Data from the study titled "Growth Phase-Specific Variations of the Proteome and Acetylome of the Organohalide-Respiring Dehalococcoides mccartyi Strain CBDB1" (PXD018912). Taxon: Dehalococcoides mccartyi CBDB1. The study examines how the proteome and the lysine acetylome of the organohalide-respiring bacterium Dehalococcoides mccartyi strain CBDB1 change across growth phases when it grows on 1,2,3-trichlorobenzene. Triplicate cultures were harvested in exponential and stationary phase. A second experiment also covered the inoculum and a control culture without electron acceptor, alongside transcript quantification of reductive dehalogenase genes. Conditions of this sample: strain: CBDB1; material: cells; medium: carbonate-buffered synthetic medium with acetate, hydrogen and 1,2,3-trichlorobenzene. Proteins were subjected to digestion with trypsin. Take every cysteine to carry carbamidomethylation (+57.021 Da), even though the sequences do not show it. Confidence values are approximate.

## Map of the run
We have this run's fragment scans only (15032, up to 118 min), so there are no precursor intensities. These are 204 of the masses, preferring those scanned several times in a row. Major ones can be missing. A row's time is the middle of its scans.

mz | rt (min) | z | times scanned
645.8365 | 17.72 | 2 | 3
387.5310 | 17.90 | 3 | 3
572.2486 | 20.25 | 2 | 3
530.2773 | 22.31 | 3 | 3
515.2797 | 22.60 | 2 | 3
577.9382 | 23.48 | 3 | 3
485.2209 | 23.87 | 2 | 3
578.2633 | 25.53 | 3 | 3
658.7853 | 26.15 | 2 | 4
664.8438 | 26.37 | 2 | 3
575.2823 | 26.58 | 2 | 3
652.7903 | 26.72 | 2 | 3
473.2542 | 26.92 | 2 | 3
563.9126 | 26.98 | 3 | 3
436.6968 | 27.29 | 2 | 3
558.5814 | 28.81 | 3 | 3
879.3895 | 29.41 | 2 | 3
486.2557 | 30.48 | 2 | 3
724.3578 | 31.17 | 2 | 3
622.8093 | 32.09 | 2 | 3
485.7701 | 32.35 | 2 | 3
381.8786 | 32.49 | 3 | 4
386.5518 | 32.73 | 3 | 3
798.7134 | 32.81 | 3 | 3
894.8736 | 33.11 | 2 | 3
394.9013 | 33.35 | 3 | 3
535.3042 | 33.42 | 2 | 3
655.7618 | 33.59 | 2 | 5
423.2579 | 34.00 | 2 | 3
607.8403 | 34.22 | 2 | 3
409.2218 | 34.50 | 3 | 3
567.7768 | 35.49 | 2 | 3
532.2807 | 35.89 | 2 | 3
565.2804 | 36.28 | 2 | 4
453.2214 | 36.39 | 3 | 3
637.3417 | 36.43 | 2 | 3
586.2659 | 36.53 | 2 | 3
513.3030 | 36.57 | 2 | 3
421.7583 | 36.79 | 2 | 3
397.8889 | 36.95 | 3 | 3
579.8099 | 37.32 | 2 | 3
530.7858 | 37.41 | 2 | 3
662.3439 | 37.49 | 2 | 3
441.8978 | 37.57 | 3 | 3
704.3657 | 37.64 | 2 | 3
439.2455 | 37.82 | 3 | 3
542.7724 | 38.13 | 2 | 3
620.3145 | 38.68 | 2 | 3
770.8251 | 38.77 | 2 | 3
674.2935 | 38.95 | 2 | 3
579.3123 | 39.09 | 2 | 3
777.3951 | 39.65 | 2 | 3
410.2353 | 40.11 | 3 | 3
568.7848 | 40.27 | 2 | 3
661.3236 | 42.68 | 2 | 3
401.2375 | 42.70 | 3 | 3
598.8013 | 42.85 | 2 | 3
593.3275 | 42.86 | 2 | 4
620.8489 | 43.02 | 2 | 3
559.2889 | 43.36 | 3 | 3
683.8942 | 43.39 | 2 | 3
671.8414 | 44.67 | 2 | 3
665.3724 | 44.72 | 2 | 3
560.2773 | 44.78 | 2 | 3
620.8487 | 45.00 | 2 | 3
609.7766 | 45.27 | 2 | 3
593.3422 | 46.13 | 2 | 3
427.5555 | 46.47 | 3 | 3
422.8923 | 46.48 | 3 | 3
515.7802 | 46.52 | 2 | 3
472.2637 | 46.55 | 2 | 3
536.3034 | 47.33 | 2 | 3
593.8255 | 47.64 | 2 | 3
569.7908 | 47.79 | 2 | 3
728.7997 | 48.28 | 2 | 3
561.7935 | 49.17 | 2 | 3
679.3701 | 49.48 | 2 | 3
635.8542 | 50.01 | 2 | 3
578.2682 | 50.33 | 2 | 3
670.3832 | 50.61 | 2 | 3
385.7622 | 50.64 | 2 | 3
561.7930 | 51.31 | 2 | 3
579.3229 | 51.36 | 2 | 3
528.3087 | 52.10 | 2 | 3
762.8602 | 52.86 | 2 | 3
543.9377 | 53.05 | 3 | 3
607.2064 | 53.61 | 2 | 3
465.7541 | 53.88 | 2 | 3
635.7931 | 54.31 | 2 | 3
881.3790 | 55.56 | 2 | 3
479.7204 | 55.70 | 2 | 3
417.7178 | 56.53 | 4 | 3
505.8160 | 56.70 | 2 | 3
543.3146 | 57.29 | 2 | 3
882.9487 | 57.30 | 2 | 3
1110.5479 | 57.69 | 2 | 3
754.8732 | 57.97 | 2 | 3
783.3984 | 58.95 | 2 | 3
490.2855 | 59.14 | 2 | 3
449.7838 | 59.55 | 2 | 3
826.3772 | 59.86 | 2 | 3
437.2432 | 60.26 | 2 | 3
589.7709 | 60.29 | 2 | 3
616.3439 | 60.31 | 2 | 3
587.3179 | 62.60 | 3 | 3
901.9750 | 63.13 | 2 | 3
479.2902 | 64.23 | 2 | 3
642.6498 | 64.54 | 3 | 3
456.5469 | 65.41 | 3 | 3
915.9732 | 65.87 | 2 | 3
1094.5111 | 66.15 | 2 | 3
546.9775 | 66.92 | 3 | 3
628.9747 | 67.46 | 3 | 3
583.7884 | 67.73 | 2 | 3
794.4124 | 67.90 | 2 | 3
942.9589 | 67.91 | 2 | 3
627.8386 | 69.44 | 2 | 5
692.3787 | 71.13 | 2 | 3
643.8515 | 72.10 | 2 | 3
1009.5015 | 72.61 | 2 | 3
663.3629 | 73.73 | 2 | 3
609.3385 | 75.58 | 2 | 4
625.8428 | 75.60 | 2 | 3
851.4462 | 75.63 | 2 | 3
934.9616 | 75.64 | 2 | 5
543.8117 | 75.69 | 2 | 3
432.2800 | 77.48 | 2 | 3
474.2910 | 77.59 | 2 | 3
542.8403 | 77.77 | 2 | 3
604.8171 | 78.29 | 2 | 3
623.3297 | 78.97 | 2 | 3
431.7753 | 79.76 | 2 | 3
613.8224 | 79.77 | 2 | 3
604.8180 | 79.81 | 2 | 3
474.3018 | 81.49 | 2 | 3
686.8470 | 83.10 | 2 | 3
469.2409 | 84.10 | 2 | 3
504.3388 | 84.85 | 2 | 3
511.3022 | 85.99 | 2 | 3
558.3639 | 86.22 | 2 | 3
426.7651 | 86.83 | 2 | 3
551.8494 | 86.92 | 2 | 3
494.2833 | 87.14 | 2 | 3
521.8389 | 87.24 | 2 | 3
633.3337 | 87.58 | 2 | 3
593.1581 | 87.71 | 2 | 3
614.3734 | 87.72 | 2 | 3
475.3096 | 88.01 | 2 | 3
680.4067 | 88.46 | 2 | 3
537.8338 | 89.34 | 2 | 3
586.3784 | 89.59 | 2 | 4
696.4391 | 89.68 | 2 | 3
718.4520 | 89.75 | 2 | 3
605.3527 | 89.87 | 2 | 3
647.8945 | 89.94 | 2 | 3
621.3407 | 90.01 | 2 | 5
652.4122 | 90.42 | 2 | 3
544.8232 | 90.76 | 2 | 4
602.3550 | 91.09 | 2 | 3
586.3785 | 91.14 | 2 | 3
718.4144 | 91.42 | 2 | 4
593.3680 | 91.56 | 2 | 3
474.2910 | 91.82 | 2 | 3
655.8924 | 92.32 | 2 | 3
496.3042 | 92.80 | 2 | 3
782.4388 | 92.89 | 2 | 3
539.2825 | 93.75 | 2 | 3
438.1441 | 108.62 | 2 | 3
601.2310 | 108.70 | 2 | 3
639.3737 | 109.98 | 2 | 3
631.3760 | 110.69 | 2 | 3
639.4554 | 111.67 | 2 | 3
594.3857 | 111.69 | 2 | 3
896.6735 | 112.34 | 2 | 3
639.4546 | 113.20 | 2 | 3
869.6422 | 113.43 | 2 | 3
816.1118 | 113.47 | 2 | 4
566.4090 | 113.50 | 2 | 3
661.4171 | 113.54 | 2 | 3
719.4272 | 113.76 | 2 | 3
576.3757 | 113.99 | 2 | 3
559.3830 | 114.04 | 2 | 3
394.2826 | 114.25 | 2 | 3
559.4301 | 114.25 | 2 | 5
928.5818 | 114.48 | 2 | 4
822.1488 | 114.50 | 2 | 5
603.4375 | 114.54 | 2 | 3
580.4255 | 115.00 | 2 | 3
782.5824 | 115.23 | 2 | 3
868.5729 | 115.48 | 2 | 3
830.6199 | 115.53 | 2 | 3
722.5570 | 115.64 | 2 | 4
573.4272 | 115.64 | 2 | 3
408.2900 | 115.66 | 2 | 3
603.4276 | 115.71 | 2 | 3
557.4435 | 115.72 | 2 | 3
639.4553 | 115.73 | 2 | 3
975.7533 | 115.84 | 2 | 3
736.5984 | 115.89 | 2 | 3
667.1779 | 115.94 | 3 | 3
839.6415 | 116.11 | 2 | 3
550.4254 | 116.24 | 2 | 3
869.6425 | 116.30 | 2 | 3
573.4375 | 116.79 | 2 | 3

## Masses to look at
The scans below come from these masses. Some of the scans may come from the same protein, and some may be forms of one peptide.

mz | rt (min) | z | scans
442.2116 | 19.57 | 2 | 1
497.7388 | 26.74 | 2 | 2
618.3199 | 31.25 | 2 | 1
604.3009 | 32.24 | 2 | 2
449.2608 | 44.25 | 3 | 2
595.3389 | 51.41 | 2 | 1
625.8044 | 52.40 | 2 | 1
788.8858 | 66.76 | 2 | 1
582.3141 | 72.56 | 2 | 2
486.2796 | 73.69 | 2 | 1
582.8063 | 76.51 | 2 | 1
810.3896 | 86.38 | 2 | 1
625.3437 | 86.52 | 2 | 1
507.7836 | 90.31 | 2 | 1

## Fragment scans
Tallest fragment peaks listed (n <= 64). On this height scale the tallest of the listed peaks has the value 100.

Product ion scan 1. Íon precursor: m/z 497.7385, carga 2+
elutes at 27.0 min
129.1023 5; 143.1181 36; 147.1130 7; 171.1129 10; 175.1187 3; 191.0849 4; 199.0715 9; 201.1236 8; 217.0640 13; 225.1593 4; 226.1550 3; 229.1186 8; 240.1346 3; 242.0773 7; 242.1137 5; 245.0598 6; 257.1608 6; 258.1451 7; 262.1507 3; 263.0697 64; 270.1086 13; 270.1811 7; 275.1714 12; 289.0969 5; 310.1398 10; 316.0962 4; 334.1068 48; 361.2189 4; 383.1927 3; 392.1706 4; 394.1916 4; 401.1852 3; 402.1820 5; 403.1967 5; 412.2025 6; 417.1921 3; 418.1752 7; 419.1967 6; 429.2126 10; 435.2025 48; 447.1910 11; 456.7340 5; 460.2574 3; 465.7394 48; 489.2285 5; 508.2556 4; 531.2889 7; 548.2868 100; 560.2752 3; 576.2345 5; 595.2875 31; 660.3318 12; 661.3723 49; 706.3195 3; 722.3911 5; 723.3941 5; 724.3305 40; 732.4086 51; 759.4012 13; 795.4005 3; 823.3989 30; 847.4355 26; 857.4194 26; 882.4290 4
Labelled peaks: y1-H2O+ = 129.10, y1+ = 147.11, b2-CH4SO+ = 199.07, b2-H2O+ = 245.06, y2-H2O+ = 257.16, y2-NH3+ = 258.15, b2+ = 263.07, b3-CH4SO+ = 270.11, y2+ = 275.17, int CQ = 289.10, b3-H2O+ = 316.10, b3+ = 334.11, b4-CH4SO+ = 383.19, int LCQ = 402.18, y3-H2O+ = 417.19, y3-NH3+ = 418.18, a4+ = 419.20, y3+ = 435.20, b4+ = 447.19, p-CH4SO++ = 465.74, p-NH3++ = 489.23, y4+ = 548.29, b5+ = 560.28, y5+ = 661.37, y6+ = 732.41, y7+ = 847.44
Peptide: M(ox)DAILCQK [near certain, 99%]
Protein: ABC transporter, ATP-binding protein (cbdbA1715, A0A916NZX0)
Likely interfering peptide: GIVESM(ox)VSR/2 at m/z 497.26, with b2+ = 171.11, y1+ = 175.12, y2+ = 262.15, b3+ = 270.18, y3+ = 361.22, y4+ = 508.26, y5+ = 595.29, y6+ = 724.33, y7+ = 823.40

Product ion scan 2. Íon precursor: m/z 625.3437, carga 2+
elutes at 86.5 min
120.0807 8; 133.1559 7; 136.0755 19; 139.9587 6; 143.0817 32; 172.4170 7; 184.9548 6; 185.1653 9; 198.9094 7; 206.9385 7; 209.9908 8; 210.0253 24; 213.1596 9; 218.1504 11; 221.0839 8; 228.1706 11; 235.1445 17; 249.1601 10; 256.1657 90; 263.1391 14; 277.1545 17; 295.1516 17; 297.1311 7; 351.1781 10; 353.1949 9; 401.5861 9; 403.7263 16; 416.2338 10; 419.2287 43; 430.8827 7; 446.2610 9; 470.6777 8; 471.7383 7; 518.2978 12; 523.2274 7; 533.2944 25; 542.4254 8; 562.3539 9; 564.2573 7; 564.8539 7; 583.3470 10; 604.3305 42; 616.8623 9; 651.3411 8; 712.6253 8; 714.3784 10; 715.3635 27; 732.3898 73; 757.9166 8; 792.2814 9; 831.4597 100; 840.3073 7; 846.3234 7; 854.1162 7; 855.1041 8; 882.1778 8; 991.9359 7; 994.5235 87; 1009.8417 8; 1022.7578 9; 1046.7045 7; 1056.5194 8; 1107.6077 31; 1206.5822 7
Labelled peaks: imm Y = 136.08, b1+ = 143.08, y2+ = 218.15, a2+ = 228.17, int YV-CO = 235.14, int LY-CO = 249.16, b2+ = 256.17, int YV = 263.14, int LY = 277.15, y8++ = 416.23, b3+ = 419.23, y4+ = 446.26, b4+ = 518.30, y5+ = 533.29, y6+ = 604.33, y7-H2O+ = 714.38, y7-NH3+ = 715.36, y7+ = 732.39, y8+ = 831.46, y9+ = 994.52, y10+ = 1107.61
Peptide: (carb)-VLYVQASDLAK [very likely, 90%]
Protein: ABC transporter, ATP-binding protein (cbdbA1715, A0A916NZX0)

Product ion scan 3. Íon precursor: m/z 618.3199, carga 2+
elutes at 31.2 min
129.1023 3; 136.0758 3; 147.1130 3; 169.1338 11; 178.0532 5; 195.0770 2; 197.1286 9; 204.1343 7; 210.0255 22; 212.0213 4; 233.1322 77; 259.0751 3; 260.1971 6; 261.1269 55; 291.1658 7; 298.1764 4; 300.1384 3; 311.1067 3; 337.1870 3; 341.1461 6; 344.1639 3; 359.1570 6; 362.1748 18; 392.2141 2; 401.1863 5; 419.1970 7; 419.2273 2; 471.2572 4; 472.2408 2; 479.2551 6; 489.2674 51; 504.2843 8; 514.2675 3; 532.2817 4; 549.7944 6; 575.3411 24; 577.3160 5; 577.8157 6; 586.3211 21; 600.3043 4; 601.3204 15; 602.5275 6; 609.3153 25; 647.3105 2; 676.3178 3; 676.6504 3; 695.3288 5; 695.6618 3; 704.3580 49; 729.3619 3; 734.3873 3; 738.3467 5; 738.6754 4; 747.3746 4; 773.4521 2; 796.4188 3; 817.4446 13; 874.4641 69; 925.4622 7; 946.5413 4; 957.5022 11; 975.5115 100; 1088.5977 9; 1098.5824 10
Labelled peaks: y1-H2O+ = 129.10, y1+ = 147.11, b2-CH4SO+ = 197.13, y2+ = 204.13, a2+ = 233.13, b2+ = 261.13, y3+ = 291.17, b3-CH4SO+ = 298.18, b3-H2O+ = 344.16, b3+ = 362.17, y4+ = 392.21, b4-H2O+ = 401.19, b4+ = 419.20, y5-H2O+ = 471.26, y5-NH3+ = 472.24, y10-H2O++ = 479.26, y5+ = 489.27, a5+ = 504.28, b5-H2O+ = 514.27, b5+ = 532.28, p-CH4SO++ = 586.32, y6-NH3+ = 600.30, p-H2O++ = 609.32, y7+ = 704.36, b7-H2O+ = 729.36, b7+ = 747.37, y8+ = 817.44, y9+ = 874.46, y10-H2O+ = 957.50, y10+ = 975.51, y11+ = 1088.60
Peptide: M(ox)LTGLSQPTSGK [near certain, 99%]
Protein: ABC transporter, ATP-binding protein (cbdbA1715, A0A916NZX0)

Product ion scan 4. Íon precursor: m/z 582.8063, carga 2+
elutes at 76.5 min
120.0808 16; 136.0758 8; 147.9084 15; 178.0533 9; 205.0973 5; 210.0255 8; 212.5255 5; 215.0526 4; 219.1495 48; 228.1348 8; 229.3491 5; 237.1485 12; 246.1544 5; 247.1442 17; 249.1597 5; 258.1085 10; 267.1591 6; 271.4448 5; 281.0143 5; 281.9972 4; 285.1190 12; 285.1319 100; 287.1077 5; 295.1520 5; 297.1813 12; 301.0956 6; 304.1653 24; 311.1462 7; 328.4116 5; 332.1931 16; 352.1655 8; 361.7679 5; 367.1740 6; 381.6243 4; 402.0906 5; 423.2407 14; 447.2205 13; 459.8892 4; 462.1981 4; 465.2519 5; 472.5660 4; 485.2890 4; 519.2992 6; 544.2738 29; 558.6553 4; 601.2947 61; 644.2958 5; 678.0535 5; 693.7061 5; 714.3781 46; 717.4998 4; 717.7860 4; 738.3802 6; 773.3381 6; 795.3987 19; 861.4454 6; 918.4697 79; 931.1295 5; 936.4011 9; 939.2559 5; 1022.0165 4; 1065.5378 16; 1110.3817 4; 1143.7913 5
Labelled peaks: imm F = 120.08, int FG = 205.10, a2+ = 219.15, b2+ = 247.14, b3+ = 304.17, y4+ = 332.19, int FGF = 352.17, y5+ = 447.22, int FGFL = 465.25, y6+ = 544.27, y7+ = 601.29, y8+ = 714.38, y9+ = 861.45, y10+ = 918.47, y11+ = 1065.54
Peptide: VFGFLGPN(deam)GAGK [near certain, 99%]
Protein: ABC transporter, ATP-binding protein (cbdbA1715, A0A916NZX0)

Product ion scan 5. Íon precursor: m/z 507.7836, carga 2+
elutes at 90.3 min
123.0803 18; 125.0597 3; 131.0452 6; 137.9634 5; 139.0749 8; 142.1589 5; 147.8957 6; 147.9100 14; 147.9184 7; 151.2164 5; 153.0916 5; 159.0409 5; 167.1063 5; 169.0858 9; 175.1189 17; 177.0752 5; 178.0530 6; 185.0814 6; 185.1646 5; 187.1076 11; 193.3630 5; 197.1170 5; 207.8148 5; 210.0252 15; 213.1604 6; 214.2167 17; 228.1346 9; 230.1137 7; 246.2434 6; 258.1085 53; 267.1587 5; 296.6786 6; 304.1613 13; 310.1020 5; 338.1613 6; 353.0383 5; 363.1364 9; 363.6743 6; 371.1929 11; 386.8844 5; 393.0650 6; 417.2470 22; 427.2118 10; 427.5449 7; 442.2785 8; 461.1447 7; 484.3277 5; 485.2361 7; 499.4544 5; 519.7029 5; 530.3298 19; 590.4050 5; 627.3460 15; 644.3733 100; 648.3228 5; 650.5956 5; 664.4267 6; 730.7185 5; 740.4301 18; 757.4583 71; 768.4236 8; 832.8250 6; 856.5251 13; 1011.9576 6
Labelled peaks: a1+ = 131.05, b1+ = 159.04, y1+ = 175.12, int VL-CO = 185.16, int VL = 213.16, int LN = 228.13, a2+ = 230.11, b2+ = 258.11, y2+ = 304.16, b3+ = 371.19, y3+ = 417.25, b4+ = 485.24, y4+ = 530.33, y5-NH3+ = 627.35, y5+ = 644.37, y6-NH3+ = 740.43, y6+ = 757.46, y7+ = 856.53
Peptide: (carb)-DVLNLIER [very likely, 90%]
Protein: ABC transporter, ATP-binding protein (cbdbA1715, A0A916NZX0)

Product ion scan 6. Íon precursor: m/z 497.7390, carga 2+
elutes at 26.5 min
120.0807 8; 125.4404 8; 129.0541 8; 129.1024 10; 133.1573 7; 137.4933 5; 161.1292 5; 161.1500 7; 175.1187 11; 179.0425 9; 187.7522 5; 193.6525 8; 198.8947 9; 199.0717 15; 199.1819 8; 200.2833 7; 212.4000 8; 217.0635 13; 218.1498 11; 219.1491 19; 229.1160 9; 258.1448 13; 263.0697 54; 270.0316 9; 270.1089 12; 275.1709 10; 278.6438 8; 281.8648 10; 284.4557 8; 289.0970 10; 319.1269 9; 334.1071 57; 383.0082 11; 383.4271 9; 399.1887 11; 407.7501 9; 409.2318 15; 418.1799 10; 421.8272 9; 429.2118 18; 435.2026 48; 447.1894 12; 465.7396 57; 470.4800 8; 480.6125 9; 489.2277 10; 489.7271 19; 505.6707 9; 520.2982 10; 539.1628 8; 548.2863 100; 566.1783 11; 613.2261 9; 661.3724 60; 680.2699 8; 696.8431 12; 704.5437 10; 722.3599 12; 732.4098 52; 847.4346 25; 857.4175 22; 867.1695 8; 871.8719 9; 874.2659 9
Same precursor as scan 1. Recurring here: that scan's b3+, b4+, y2+, y3+, y4+, y5+, y6+ and y7+.
Labelled peaks: y1-H2O+ = 129.10, b2-CH4SO+ = 199.07, y2-NH3+ = 258.14, b2+ = 263.07, b3-CH4SO+ = 270.11, y2+ = 275.17, int CQ = 289.10, b3+ = 334.11, y3-NH3+ = 418.18, y3+ = 435.20, b4+ = 447.19, p-CH4SO++ = 465.74, p-NH3++ = 489.23, y4+ = 548.29, y5+ = 661.37, y6+ = 732.41, y7+ = 847.43
Peptide: M(ox)DAILCQK [near certain, 99%]
Protein: ABC transporter, ATP-binding protein (cbdbA1715, A0A916NZX0)

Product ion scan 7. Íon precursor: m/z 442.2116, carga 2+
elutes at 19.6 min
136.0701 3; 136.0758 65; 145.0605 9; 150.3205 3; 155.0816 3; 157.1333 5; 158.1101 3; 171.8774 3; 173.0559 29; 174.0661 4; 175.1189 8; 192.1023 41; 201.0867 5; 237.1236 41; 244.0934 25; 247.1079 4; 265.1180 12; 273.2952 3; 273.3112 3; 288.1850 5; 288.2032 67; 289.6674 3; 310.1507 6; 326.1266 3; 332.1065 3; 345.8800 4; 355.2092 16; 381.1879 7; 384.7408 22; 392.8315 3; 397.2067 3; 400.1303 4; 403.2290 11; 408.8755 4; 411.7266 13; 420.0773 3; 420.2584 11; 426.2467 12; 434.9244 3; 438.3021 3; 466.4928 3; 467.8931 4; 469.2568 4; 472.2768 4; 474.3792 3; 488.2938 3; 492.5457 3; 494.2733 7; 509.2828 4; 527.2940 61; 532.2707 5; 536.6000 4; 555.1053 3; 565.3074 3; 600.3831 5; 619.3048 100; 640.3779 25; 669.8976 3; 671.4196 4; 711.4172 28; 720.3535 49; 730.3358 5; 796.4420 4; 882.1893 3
Labelled peaks: imm Y = 136.08, y1+ = 175.12, a2+ = 237.12, b2-H2O+ = 247.11, b2+ = 265.12, y2+ = 288.20, int SED = 332.11, y3+ = 403.23, y4+ = 532.27, y5+ = 619.30, y6+ = 720.35
Peptide: YTSEDIR [near certain, 99%]
Protein: Uncharacterized protein (cbdbA599, A0A916KM31)

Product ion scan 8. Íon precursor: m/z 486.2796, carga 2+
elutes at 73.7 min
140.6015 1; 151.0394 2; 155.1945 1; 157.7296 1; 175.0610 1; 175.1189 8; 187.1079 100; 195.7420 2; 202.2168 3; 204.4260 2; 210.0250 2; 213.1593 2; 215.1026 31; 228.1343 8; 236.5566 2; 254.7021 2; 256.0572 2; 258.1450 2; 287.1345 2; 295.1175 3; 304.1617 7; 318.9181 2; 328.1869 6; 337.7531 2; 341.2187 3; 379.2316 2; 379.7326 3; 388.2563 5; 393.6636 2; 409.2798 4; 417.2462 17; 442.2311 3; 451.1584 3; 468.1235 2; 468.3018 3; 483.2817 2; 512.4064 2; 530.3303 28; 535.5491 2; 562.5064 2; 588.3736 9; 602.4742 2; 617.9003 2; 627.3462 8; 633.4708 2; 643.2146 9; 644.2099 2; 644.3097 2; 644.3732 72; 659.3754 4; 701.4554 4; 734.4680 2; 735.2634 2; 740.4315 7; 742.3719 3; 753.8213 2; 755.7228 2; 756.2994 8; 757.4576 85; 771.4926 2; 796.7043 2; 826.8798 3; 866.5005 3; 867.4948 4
Compared with scan 5, the neutral mass is about 43.01 Da lighter. Recurring here: scan 5's y1+, y2+, y3+, y4+, y5+ and y6+. Moved by the same mass: that scan's b2+ to 215.10, b3+ to 328.19, b4+ to 442.23.
Labelled peaks: y1+ = 175.12, a2+ = 187.11, int VL = 213.16, b2+ = 215.10, int LN = 228.13, y2-NH3+ = 287.13, y2+ = 304.16, b3+ = 328.19, int LNL = 341.22, y6++ = 379.23, y3+ = 417.25, b4+ = 442.23, y4+ = 530.33, y5-NH3+ = 627.35, y5+ = 644.37, y6-NH3+ = 740.43, y6+ = 757.46
Peptide: DVLNLIER [near certain, 99%]
Protein: ABC transporter, ATP-binding protein (cbdbA1715, A0A916NZX0)

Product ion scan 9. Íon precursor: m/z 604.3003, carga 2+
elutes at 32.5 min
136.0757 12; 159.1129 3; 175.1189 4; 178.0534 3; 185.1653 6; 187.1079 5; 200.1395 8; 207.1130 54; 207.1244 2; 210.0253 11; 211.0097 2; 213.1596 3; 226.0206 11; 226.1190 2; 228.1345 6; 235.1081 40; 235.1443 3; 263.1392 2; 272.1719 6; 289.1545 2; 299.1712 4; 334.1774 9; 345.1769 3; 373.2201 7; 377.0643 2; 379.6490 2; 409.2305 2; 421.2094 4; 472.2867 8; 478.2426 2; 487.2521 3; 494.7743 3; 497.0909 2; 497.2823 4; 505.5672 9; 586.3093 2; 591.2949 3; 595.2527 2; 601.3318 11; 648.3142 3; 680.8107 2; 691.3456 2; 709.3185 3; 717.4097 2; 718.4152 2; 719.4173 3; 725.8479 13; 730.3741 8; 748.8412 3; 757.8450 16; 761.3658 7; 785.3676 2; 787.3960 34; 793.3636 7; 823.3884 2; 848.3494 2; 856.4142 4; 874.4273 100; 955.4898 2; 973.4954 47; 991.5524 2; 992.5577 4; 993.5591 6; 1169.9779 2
Labelled peaks: imm Y = 136.08, int VS-CO = 159.11, y1+ = 175.12, int VS = 187.11, a2+ = 207.11, b2+ = 235.11, int YV-CO = 235.14, int YV = 263.14, y2+ = 272.17, b3+ = 334.18, y3+ = 373.22, b4+ = 421.21, y4+ = 472.29, y9-H2O++ = 478.24, y9++ = 487.25, y5+ = 601.33, y6+ = 730.37, y7+ = 787.40, y8-H2O+ = 856.41, y8+ = 874.43, y9-H2O+ = 955.49, y9+ = 973.50
Peptide: AYVSGEEVTPR [near certain, 99%]
Protein: ABC transporter, ATP-binding protein (cbdbA1715, A0A916NZX0)

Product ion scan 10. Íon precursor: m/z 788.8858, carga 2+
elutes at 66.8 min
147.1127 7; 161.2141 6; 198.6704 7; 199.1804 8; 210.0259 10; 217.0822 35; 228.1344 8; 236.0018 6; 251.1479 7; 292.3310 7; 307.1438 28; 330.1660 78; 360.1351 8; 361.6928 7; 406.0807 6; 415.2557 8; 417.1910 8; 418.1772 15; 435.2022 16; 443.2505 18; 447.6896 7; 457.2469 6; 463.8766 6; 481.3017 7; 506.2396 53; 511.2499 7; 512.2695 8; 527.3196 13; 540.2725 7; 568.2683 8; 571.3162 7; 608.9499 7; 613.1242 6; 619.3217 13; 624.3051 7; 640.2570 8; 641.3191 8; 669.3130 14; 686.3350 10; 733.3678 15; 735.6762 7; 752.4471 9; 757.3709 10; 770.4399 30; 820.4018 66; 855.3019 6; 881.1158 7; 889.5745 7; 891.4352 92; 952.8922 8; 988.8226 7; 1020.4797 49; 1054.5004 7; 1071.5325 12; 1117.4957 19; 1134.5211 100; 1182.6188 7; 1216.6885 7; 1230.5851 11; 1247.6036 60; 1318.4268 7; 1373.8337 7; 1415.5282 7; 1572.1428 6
Labelled peaks: y1+ = 147.11, b2+ = 217.08, int LN = 228.13, y2+ = 307.14, b3+ = 330.17, int AQC = 360.14, a4+ = 415.26, y3-H2O+ = 417.19, y3-NH3+ = 418.18, y3+ = 435.20, b4+ = 443.25, y4+ = 506.24, y5+ = 619.32, y11++ = 624.31, b6-NH3+ = 669.31, b6+ = 686.34, y6+ = 733.37, b7+ = 757.37, y7+ = 820.40, y8+ = 891.44, y9+ = 1020.48, b10-NH3+ = 1054.50, b10+ = 1071.53, y10-NH3+ = 1117.50, y10+ = 1134.52, y11-NH3+ = 1230.59, y11+ = 1247.60
Peptide: TDILNEASNIAQCK [near certain, 99%]
Protein: Uncharacterized protein (cbdbA599, A0A916KM31)

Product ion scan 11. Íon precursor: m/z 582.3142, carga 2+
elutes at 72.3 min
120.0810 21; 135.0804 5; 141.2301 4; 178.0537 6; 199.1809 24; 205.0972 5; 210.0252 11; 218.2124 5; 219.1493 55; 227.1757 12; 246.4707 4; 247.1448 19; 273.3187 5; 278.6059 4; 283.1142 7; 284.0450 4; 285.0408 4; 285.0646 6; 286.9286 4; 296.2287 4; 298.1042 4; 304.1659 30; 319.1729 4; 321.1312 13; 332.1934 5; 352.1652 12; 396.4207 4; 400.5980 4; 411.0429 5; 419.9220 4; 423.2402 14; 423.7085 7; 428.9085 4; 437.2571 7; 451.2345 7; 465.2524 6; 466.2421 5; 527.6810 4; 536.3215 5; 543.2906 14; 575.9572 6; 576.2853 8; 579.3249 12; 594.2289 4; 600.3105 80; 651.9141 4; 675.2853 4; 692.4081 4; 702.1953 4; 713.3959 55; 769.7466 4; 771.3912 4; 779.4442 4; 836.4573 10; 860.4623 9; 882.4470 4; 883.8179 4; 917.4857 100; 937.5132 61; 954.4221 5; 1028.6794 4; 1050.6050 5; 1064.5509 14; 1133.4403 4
Relative to scan 4, the neutral mass is about 0.98 Da lighter. Shared peaks include scan 4's b2+, b3+ and y4+. Moved by the same mass: scan 4's y6+ to 543.29, y7+ to 600.31, y8+ to 713.40, y9+ to 860.46, y10+ to 917.49.
Labelled peaks: imm F = 120.08, int FG = 205.10, a2+ = 219.15, b2+ = 247.14, b3+ = 304.17, y4+ = 332.19, int FGF = 352.17, a4+ = 423.24, b4+ = 451.23, int FGFL = 465.25, y6+ = 543.29, y7+ = 600.31, y8+ = 713.40, y9+ = 860.46, y10+ = 917.49, y11+ = 1064.55
Peptide: VFGFLGPNGAGK [near certain, 99%]
Protein: ABC transporter, ATP-binding protein (cbdbA1715, A0A916NZX0)

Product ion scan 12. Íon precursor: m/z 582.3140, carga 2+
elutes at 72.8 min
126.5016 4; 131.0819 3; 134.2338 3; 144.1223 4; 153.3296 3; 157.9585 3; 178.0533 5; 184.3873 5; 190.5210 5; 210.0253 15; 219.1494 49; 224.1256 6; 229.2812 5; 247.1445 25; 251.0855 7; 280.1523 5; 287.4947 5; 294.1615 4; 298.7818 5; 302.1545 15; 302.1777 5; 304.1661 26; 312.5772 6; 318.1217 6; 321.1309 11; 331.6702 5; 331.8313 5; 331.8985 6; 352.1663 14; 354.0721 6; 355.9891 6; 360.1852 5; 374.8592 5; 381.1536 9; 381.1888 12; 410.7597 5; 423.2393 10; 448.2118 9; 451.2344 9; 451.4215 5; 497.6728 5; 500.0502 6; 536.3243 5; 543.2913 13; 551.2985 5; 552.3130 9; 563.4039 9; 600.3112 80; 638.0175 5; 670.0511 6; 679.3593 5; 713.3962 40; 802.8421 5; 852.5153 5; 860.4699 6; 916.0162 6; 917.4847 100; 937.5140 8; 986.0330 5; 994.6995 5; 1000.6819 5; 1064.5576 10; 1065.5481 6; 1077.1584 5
Same precursor as scan 11. Shared peaks include scan 11's b3+, b4+, y6+, y7+, y8+, y9+, y10+ and y11+.
Labelled peaks: a2+ = 219.15, b2+ = 247.14, b3+ = 304.17, int FGF = 352.17, a4+ = 423.24, b4+ = 451.23, y6+ = 543.29, y7+ = 600.31, y8+ = 713.40, y9+ = 860.47, y10+ = 917.48, y11+ = 1064.56
Peptide: VFGFLGPNGAGK [near certain, 99%]
Protein: ABC transporter, ATP-binding protein (cbdbA1715, A0A916NZX0)

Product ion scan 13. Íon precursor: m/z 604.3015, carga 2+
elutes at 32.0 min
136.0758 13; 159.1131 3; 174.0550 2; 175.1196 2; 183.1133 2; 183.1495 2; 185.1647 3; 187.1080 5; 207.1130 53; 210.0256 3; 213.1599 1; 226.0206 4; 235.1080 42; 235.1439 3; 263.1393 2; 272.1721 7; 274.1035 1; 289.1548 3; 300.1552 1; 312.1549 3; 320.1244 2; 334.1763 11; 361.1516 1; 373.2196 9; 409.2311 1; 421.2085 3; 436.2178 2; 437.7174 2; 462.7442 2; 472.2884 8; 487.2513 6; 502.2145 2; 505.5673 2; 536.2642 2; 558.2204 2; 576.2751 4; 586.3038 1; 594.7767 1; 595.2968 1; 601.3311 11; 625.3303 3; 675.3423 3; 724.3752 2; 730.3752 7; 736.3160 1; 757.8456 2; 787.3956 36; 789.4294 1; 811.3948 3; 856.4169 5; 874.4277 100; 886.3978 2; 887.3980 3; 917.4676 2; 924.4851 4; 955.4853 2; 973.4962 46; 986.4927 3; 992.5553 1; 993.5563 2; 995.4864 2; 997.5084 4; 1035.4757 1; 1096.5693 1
Same precursor as scan 9. Recurring here: scan 9's y3+, y4+, y5+, y6+, y7+, y8+, y9+ and y9++.
Labelled peaks: imm Y = 136.08, int VS-CO = 159.11, y1+ = 175.12, int VS = 187.11, a2+ = 207.11, b2+ = 235.11, int YV-CO = 235.14, int YV = 263.14, y2+ = 272.17, int SGE = 274.10, b3+ = 334.18, y3+ = 373.22, b4+ = 421.21, y8++ = 437.72, y4+ = 472.29, y9++ = 487.25, p-H2O++ = 595.30, y5+ = 601.33, y6+ = 730.38, b7+ = 736.32, y7+ = 787.40, y8-H2O+ = 856.42, y8+ = 874.43, y9-H2O+ = 955.49, y9+ = 973.50
Peptide: AYVSGEEVTPR [near certain, 99%]
Protein: ABC transporter, ATP-binding protein (cbdbA1715, A0A916NZX0)

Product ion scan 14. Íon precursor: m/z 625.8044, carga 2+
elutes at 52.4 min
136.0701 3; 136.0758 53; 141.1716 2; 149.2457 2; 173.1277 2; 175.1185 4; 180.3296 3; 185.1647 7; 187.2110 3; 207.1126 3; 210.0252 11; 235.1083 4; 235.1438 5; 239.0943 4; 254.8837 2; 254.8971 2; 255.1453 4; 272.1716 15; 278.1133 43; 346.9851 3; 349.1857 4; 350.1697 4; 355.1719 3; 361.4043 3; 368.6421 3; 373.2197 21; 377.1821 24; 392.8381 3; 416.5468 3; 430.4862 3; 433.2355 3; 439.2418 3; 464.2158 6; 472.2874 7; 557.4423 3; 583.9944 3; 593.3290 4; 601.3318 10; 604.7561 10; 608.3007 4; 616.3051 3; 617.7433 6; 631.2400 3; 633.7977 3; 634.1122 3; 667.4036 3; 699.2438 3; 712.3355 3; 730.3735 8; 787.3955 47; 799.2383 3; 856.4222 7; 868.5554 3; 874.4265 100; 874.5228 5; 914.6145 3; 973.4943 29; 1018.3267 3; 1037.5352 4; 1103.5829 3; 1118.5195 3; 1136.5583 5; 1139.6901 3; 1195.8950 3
Relative to scan 13, the neutral mass is about 43.01 Da heavier. The peaks in common include that scan's y2+, y3+, y4+, y5+, y6+, y7+, y8+ and y9+. Moved by the same mass: that scan's b2+ to 278.11, b3+ to 377.18, b4+ to 464.22.
Labelled peaks: imm Y = 136.08, y1+ = 175.12, y2-NH3+ = 255.15, y2+ = 272.17, b2+ = 278.11, a3+ = 349.19, int YVS = 350.17, y3+ = 373.22, b3+ = 377.18, b4+ = 464.22, y4+ = 472.29, y5+ = 601.33, y6+ = 730.37, y7+ = 787.40, y8-H2O+ = 856.42, y8+ = 874.43, y9+ = 973.49, y10+ = 1136.56
Peptide: (carb)-AYVSGEEVTPR [very likely, 85%]
Protein: ABC transporter, ATP-binding protein (cbdbA1715, A0A916NZX0)

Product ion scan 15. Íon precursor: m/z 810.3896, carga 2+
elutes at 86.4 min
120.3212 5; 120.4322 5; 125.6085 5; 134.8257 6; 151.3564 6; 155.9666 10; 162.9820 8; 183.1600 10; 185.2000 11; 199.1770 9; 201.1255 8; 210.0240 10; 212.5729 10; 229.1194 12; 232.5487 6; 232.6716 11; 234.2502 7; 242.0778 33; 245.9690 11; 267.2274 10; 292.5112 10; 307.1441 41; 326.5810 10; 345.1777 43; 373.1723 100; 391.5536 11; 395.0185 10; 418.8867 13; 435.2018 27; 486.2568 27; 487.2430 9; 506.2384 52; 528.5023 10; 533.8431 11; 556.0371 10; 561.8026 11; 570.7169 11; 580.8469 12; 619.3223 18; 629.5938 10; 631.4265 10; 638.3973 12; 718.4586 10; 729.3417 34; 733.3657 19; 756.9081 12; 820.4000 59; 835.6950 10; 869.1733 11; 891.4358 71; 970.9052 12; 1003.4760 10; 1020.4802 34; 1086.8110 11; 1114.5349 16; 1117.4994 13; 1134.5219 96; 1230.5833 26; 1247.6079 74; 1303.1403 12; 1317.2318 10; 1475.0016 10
Against scan 10, this peptide measures about 43.01 Da heavier. Shared peaks include that scan's y4+, y5+, y6+, y7+, y8+, y9+, y10+ and y11+. Shifted by that mass: scan 10's b3+ to 373.17, b4+ to 486.26, b6+ to 729.34, b10+ to 1114.53.
Labelled peaks: int DI-CO = 201.13, int DI = 229.12, b2-H2O+ = 242.08, y2+ = 307.14, a3+ = 345.18, b3+ = 373.17, y3+ = 435.20, b4+ = 486.26, y4+ = 506.24, y5+ = 619.32, b6+ = 729.34, y6+ = 733.37, y7+ = 820.40, y8+ = 891.44, y9+ = 1020.48, b10+ = 1114.53, y10-NH3+ = 1117.50, y10+ = 1134.52, y11-NH3+ = 1230.58, y11+ = 1247.61
Peptide: (carb)-TDILNEASNIAQCK [very likely, 90%]
Protein: Uncharacterized protein (cbdbA599, A0A916KM31)

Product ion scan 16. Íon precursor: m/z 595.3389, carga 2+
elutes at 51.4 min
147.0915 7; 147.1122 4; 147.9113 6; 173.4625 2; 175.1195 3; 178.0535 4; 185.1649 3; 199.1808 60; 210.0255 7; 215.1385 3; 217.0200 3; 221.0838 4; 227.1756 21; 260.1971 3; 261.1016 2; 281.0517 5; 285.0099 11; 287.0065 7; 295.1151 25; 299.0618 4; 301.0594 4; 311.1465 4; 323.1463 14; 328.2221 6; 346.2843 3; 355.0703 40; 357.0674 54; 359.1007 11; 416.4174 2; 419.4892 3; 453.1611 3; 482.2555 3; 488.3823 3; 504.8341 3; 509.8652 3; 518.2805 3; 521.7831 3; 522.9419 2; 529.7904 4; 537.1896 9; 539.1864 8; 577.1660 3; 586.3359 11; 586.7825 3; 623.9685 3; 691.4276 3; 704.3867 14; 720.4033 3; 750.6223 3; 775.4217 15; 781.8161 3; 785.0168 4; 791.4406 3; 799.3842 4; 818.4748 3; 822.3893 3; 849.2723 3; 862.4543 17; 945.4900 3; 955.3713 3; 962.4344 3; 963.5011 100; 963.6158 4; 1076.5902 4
Labelled peaks: y1+ = 147.11, a2+ = 199.18, int IT = 215.14, b2+ = 227.18, y2+ = 260.20, b3+ = 328.22, y9++ = 482.26, y4+ = 518.28, y10-H2O++ = 529.79, p-H2O++ = 586.34, y6+ = 704.39, y7+ = 775.42, y8+ = 862.45, y9-H2O+ = 945.49, y9+ = 963.50, y10+ = 1076.59
Peptide: LITSASVEELK [near certain, 99%]
Protein: ABC transporter, ATP-binding protein (cbdbA1715, A0A916NZX0)

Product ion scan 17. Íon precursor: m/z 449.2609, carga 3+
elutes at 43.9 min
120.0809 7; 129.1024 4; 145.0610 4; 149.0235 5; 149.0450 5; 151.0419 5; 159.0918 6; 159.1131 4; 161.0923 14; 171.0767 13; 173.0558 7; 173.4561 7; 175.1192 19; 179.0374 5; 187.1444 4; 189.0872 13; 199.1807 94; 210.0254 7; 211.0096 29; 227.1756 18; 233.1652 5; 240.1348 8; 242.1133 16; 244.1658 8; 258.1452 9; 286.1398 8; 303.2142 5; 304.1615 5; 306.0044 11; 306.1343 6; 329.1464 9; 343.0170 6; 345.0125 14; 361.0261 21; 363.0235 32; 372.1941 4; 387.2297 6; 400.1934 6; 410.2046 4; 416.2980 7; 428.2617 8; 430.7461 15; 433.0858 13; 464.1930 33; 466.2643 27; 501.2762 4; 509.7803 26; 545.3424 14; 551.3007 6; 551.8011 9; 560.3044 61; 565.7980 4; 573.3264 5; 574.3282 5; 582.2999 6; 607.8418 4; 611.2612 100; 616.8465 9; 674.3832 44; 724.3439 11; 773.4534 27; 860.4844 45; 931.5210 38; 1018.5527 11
Compared with scan 16, this peptide measures about 156.10 Da heavier. The peaks in common include that scan's b2+. Moved by the same mass: scan 16's y1+ to 303.21 (y2+ here), y2+ to 416.30 (y3+ here), y4+ to 674.38 (y5+ here), y6+ to 860.48 (y7+ here), y7+ to 931.52 (y8+ here).
Labelled peaks: int TS-CO = 161.09, int TS-H2O = 171.08, y1+ = 175.12, int TS = 189.09, a2+ = 199.18, b2+ = 227.18, int ASV-H2O = 240.13, int ASV = 258.15, y2+ = 303.21, y6++ = 387.23, y3+ = 416.30, y7++ = 430.75, y8++ = 466.26, y9++ = 509.78, y4+ = 545.34, y10-H2O++ = 551.30, y10++ = 560.30, b6+ = 573.33, y11-H2O++ = 607.84, y11++ = 616.85, y5+ = 674.38, y6+ = 773.45, y7+ = 860.48, y8+ = 931.52, y9+ = 1018.55
Peptide: LITSASVEELKR [near certain, 99%]
Protein: ABC transporter, ATP-binding protein (cbdbA1715, A0A916NZX0)
Likely interfering peptide: DGLFCER/2 at m/z 448.70, with b2+ = 173.06, b3+ = 286.14, y2+ = 304.16, y3+ = 464.19, y4+ = 611.26, y5+ = 724.34

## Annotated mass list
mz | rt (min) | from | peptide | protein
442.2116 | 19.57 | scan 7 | YTSEDIR | cbdbA599
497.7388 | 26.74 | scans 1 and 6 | M(ox)DAILCQK | ABC transporter, ATP-binding protein (A0A916NZX0)
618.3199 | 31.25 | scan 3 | M(ox)LTGLSQPTSGK | ABC transporter, ATP-binding protein (A0A916NZX0)
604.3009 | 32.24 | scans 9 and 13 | AYVSGEEVTPR | ABC transporter, ATP-binding protein (A0A916NZX0)
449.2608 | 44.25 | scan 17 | LITSASVEELKR | ABC transporter, ATP-binding protein (A0A916NZX0)
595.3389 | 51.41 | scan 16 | LITSASVEELK | ABC transporter, ATP-binding protein (A0A916NZX0)
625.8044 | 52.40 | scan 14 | (carb)-AYVSGEEVTPR | ABC transporter, ATP-binding protein (A0A916NZX0)
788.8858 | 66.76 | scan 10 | TDILNEASNIAQCK | cbdbA599
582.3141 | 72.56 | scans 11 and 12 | VFGFLGPNGAGK | ABC transporter, ATP-binding protein (A0A916NZX0)
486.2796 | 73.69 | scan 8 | DVLNLIER | ABC transporter, ATP-binding protein (A0A916NZX0)
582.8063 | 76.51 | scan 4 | VFGFLGPN(deam)GAGK | ABC transporter, ATP-binding protein (A0A916NZX0)
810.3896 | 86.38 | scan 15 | (carb)-TDILNEASNIAQCK | cbdbA599
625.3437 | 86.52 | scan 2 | (carb)-VLYVQASDLAK | ABC transporter, ATP-binding protein (A0A916NZX0)
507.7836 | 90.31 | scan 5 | (carb)-DVLNLIER | ABC transporter, ATP-binding protein (A0A916NZX0)

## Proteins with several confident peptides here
- Scans 1, 2, 3, 4, 5, 6, 8, 9, 11, 12, 13, 14, 16 and 17: 8 peptides of ABC transporter, ATP-binding protein (cbdbA1715, A0A916NZX0). These scans cover residues 1-8, 31-42, 48-70, 172-179, 211-222 and 263-273 of its 313 residues.
- Scans 7, 10 and 15: 2 peptides of Uncharacterized protein (cbdbA599, A0A916KM31). These scans cover residues 2-15 and 29-35 of its 101 residues.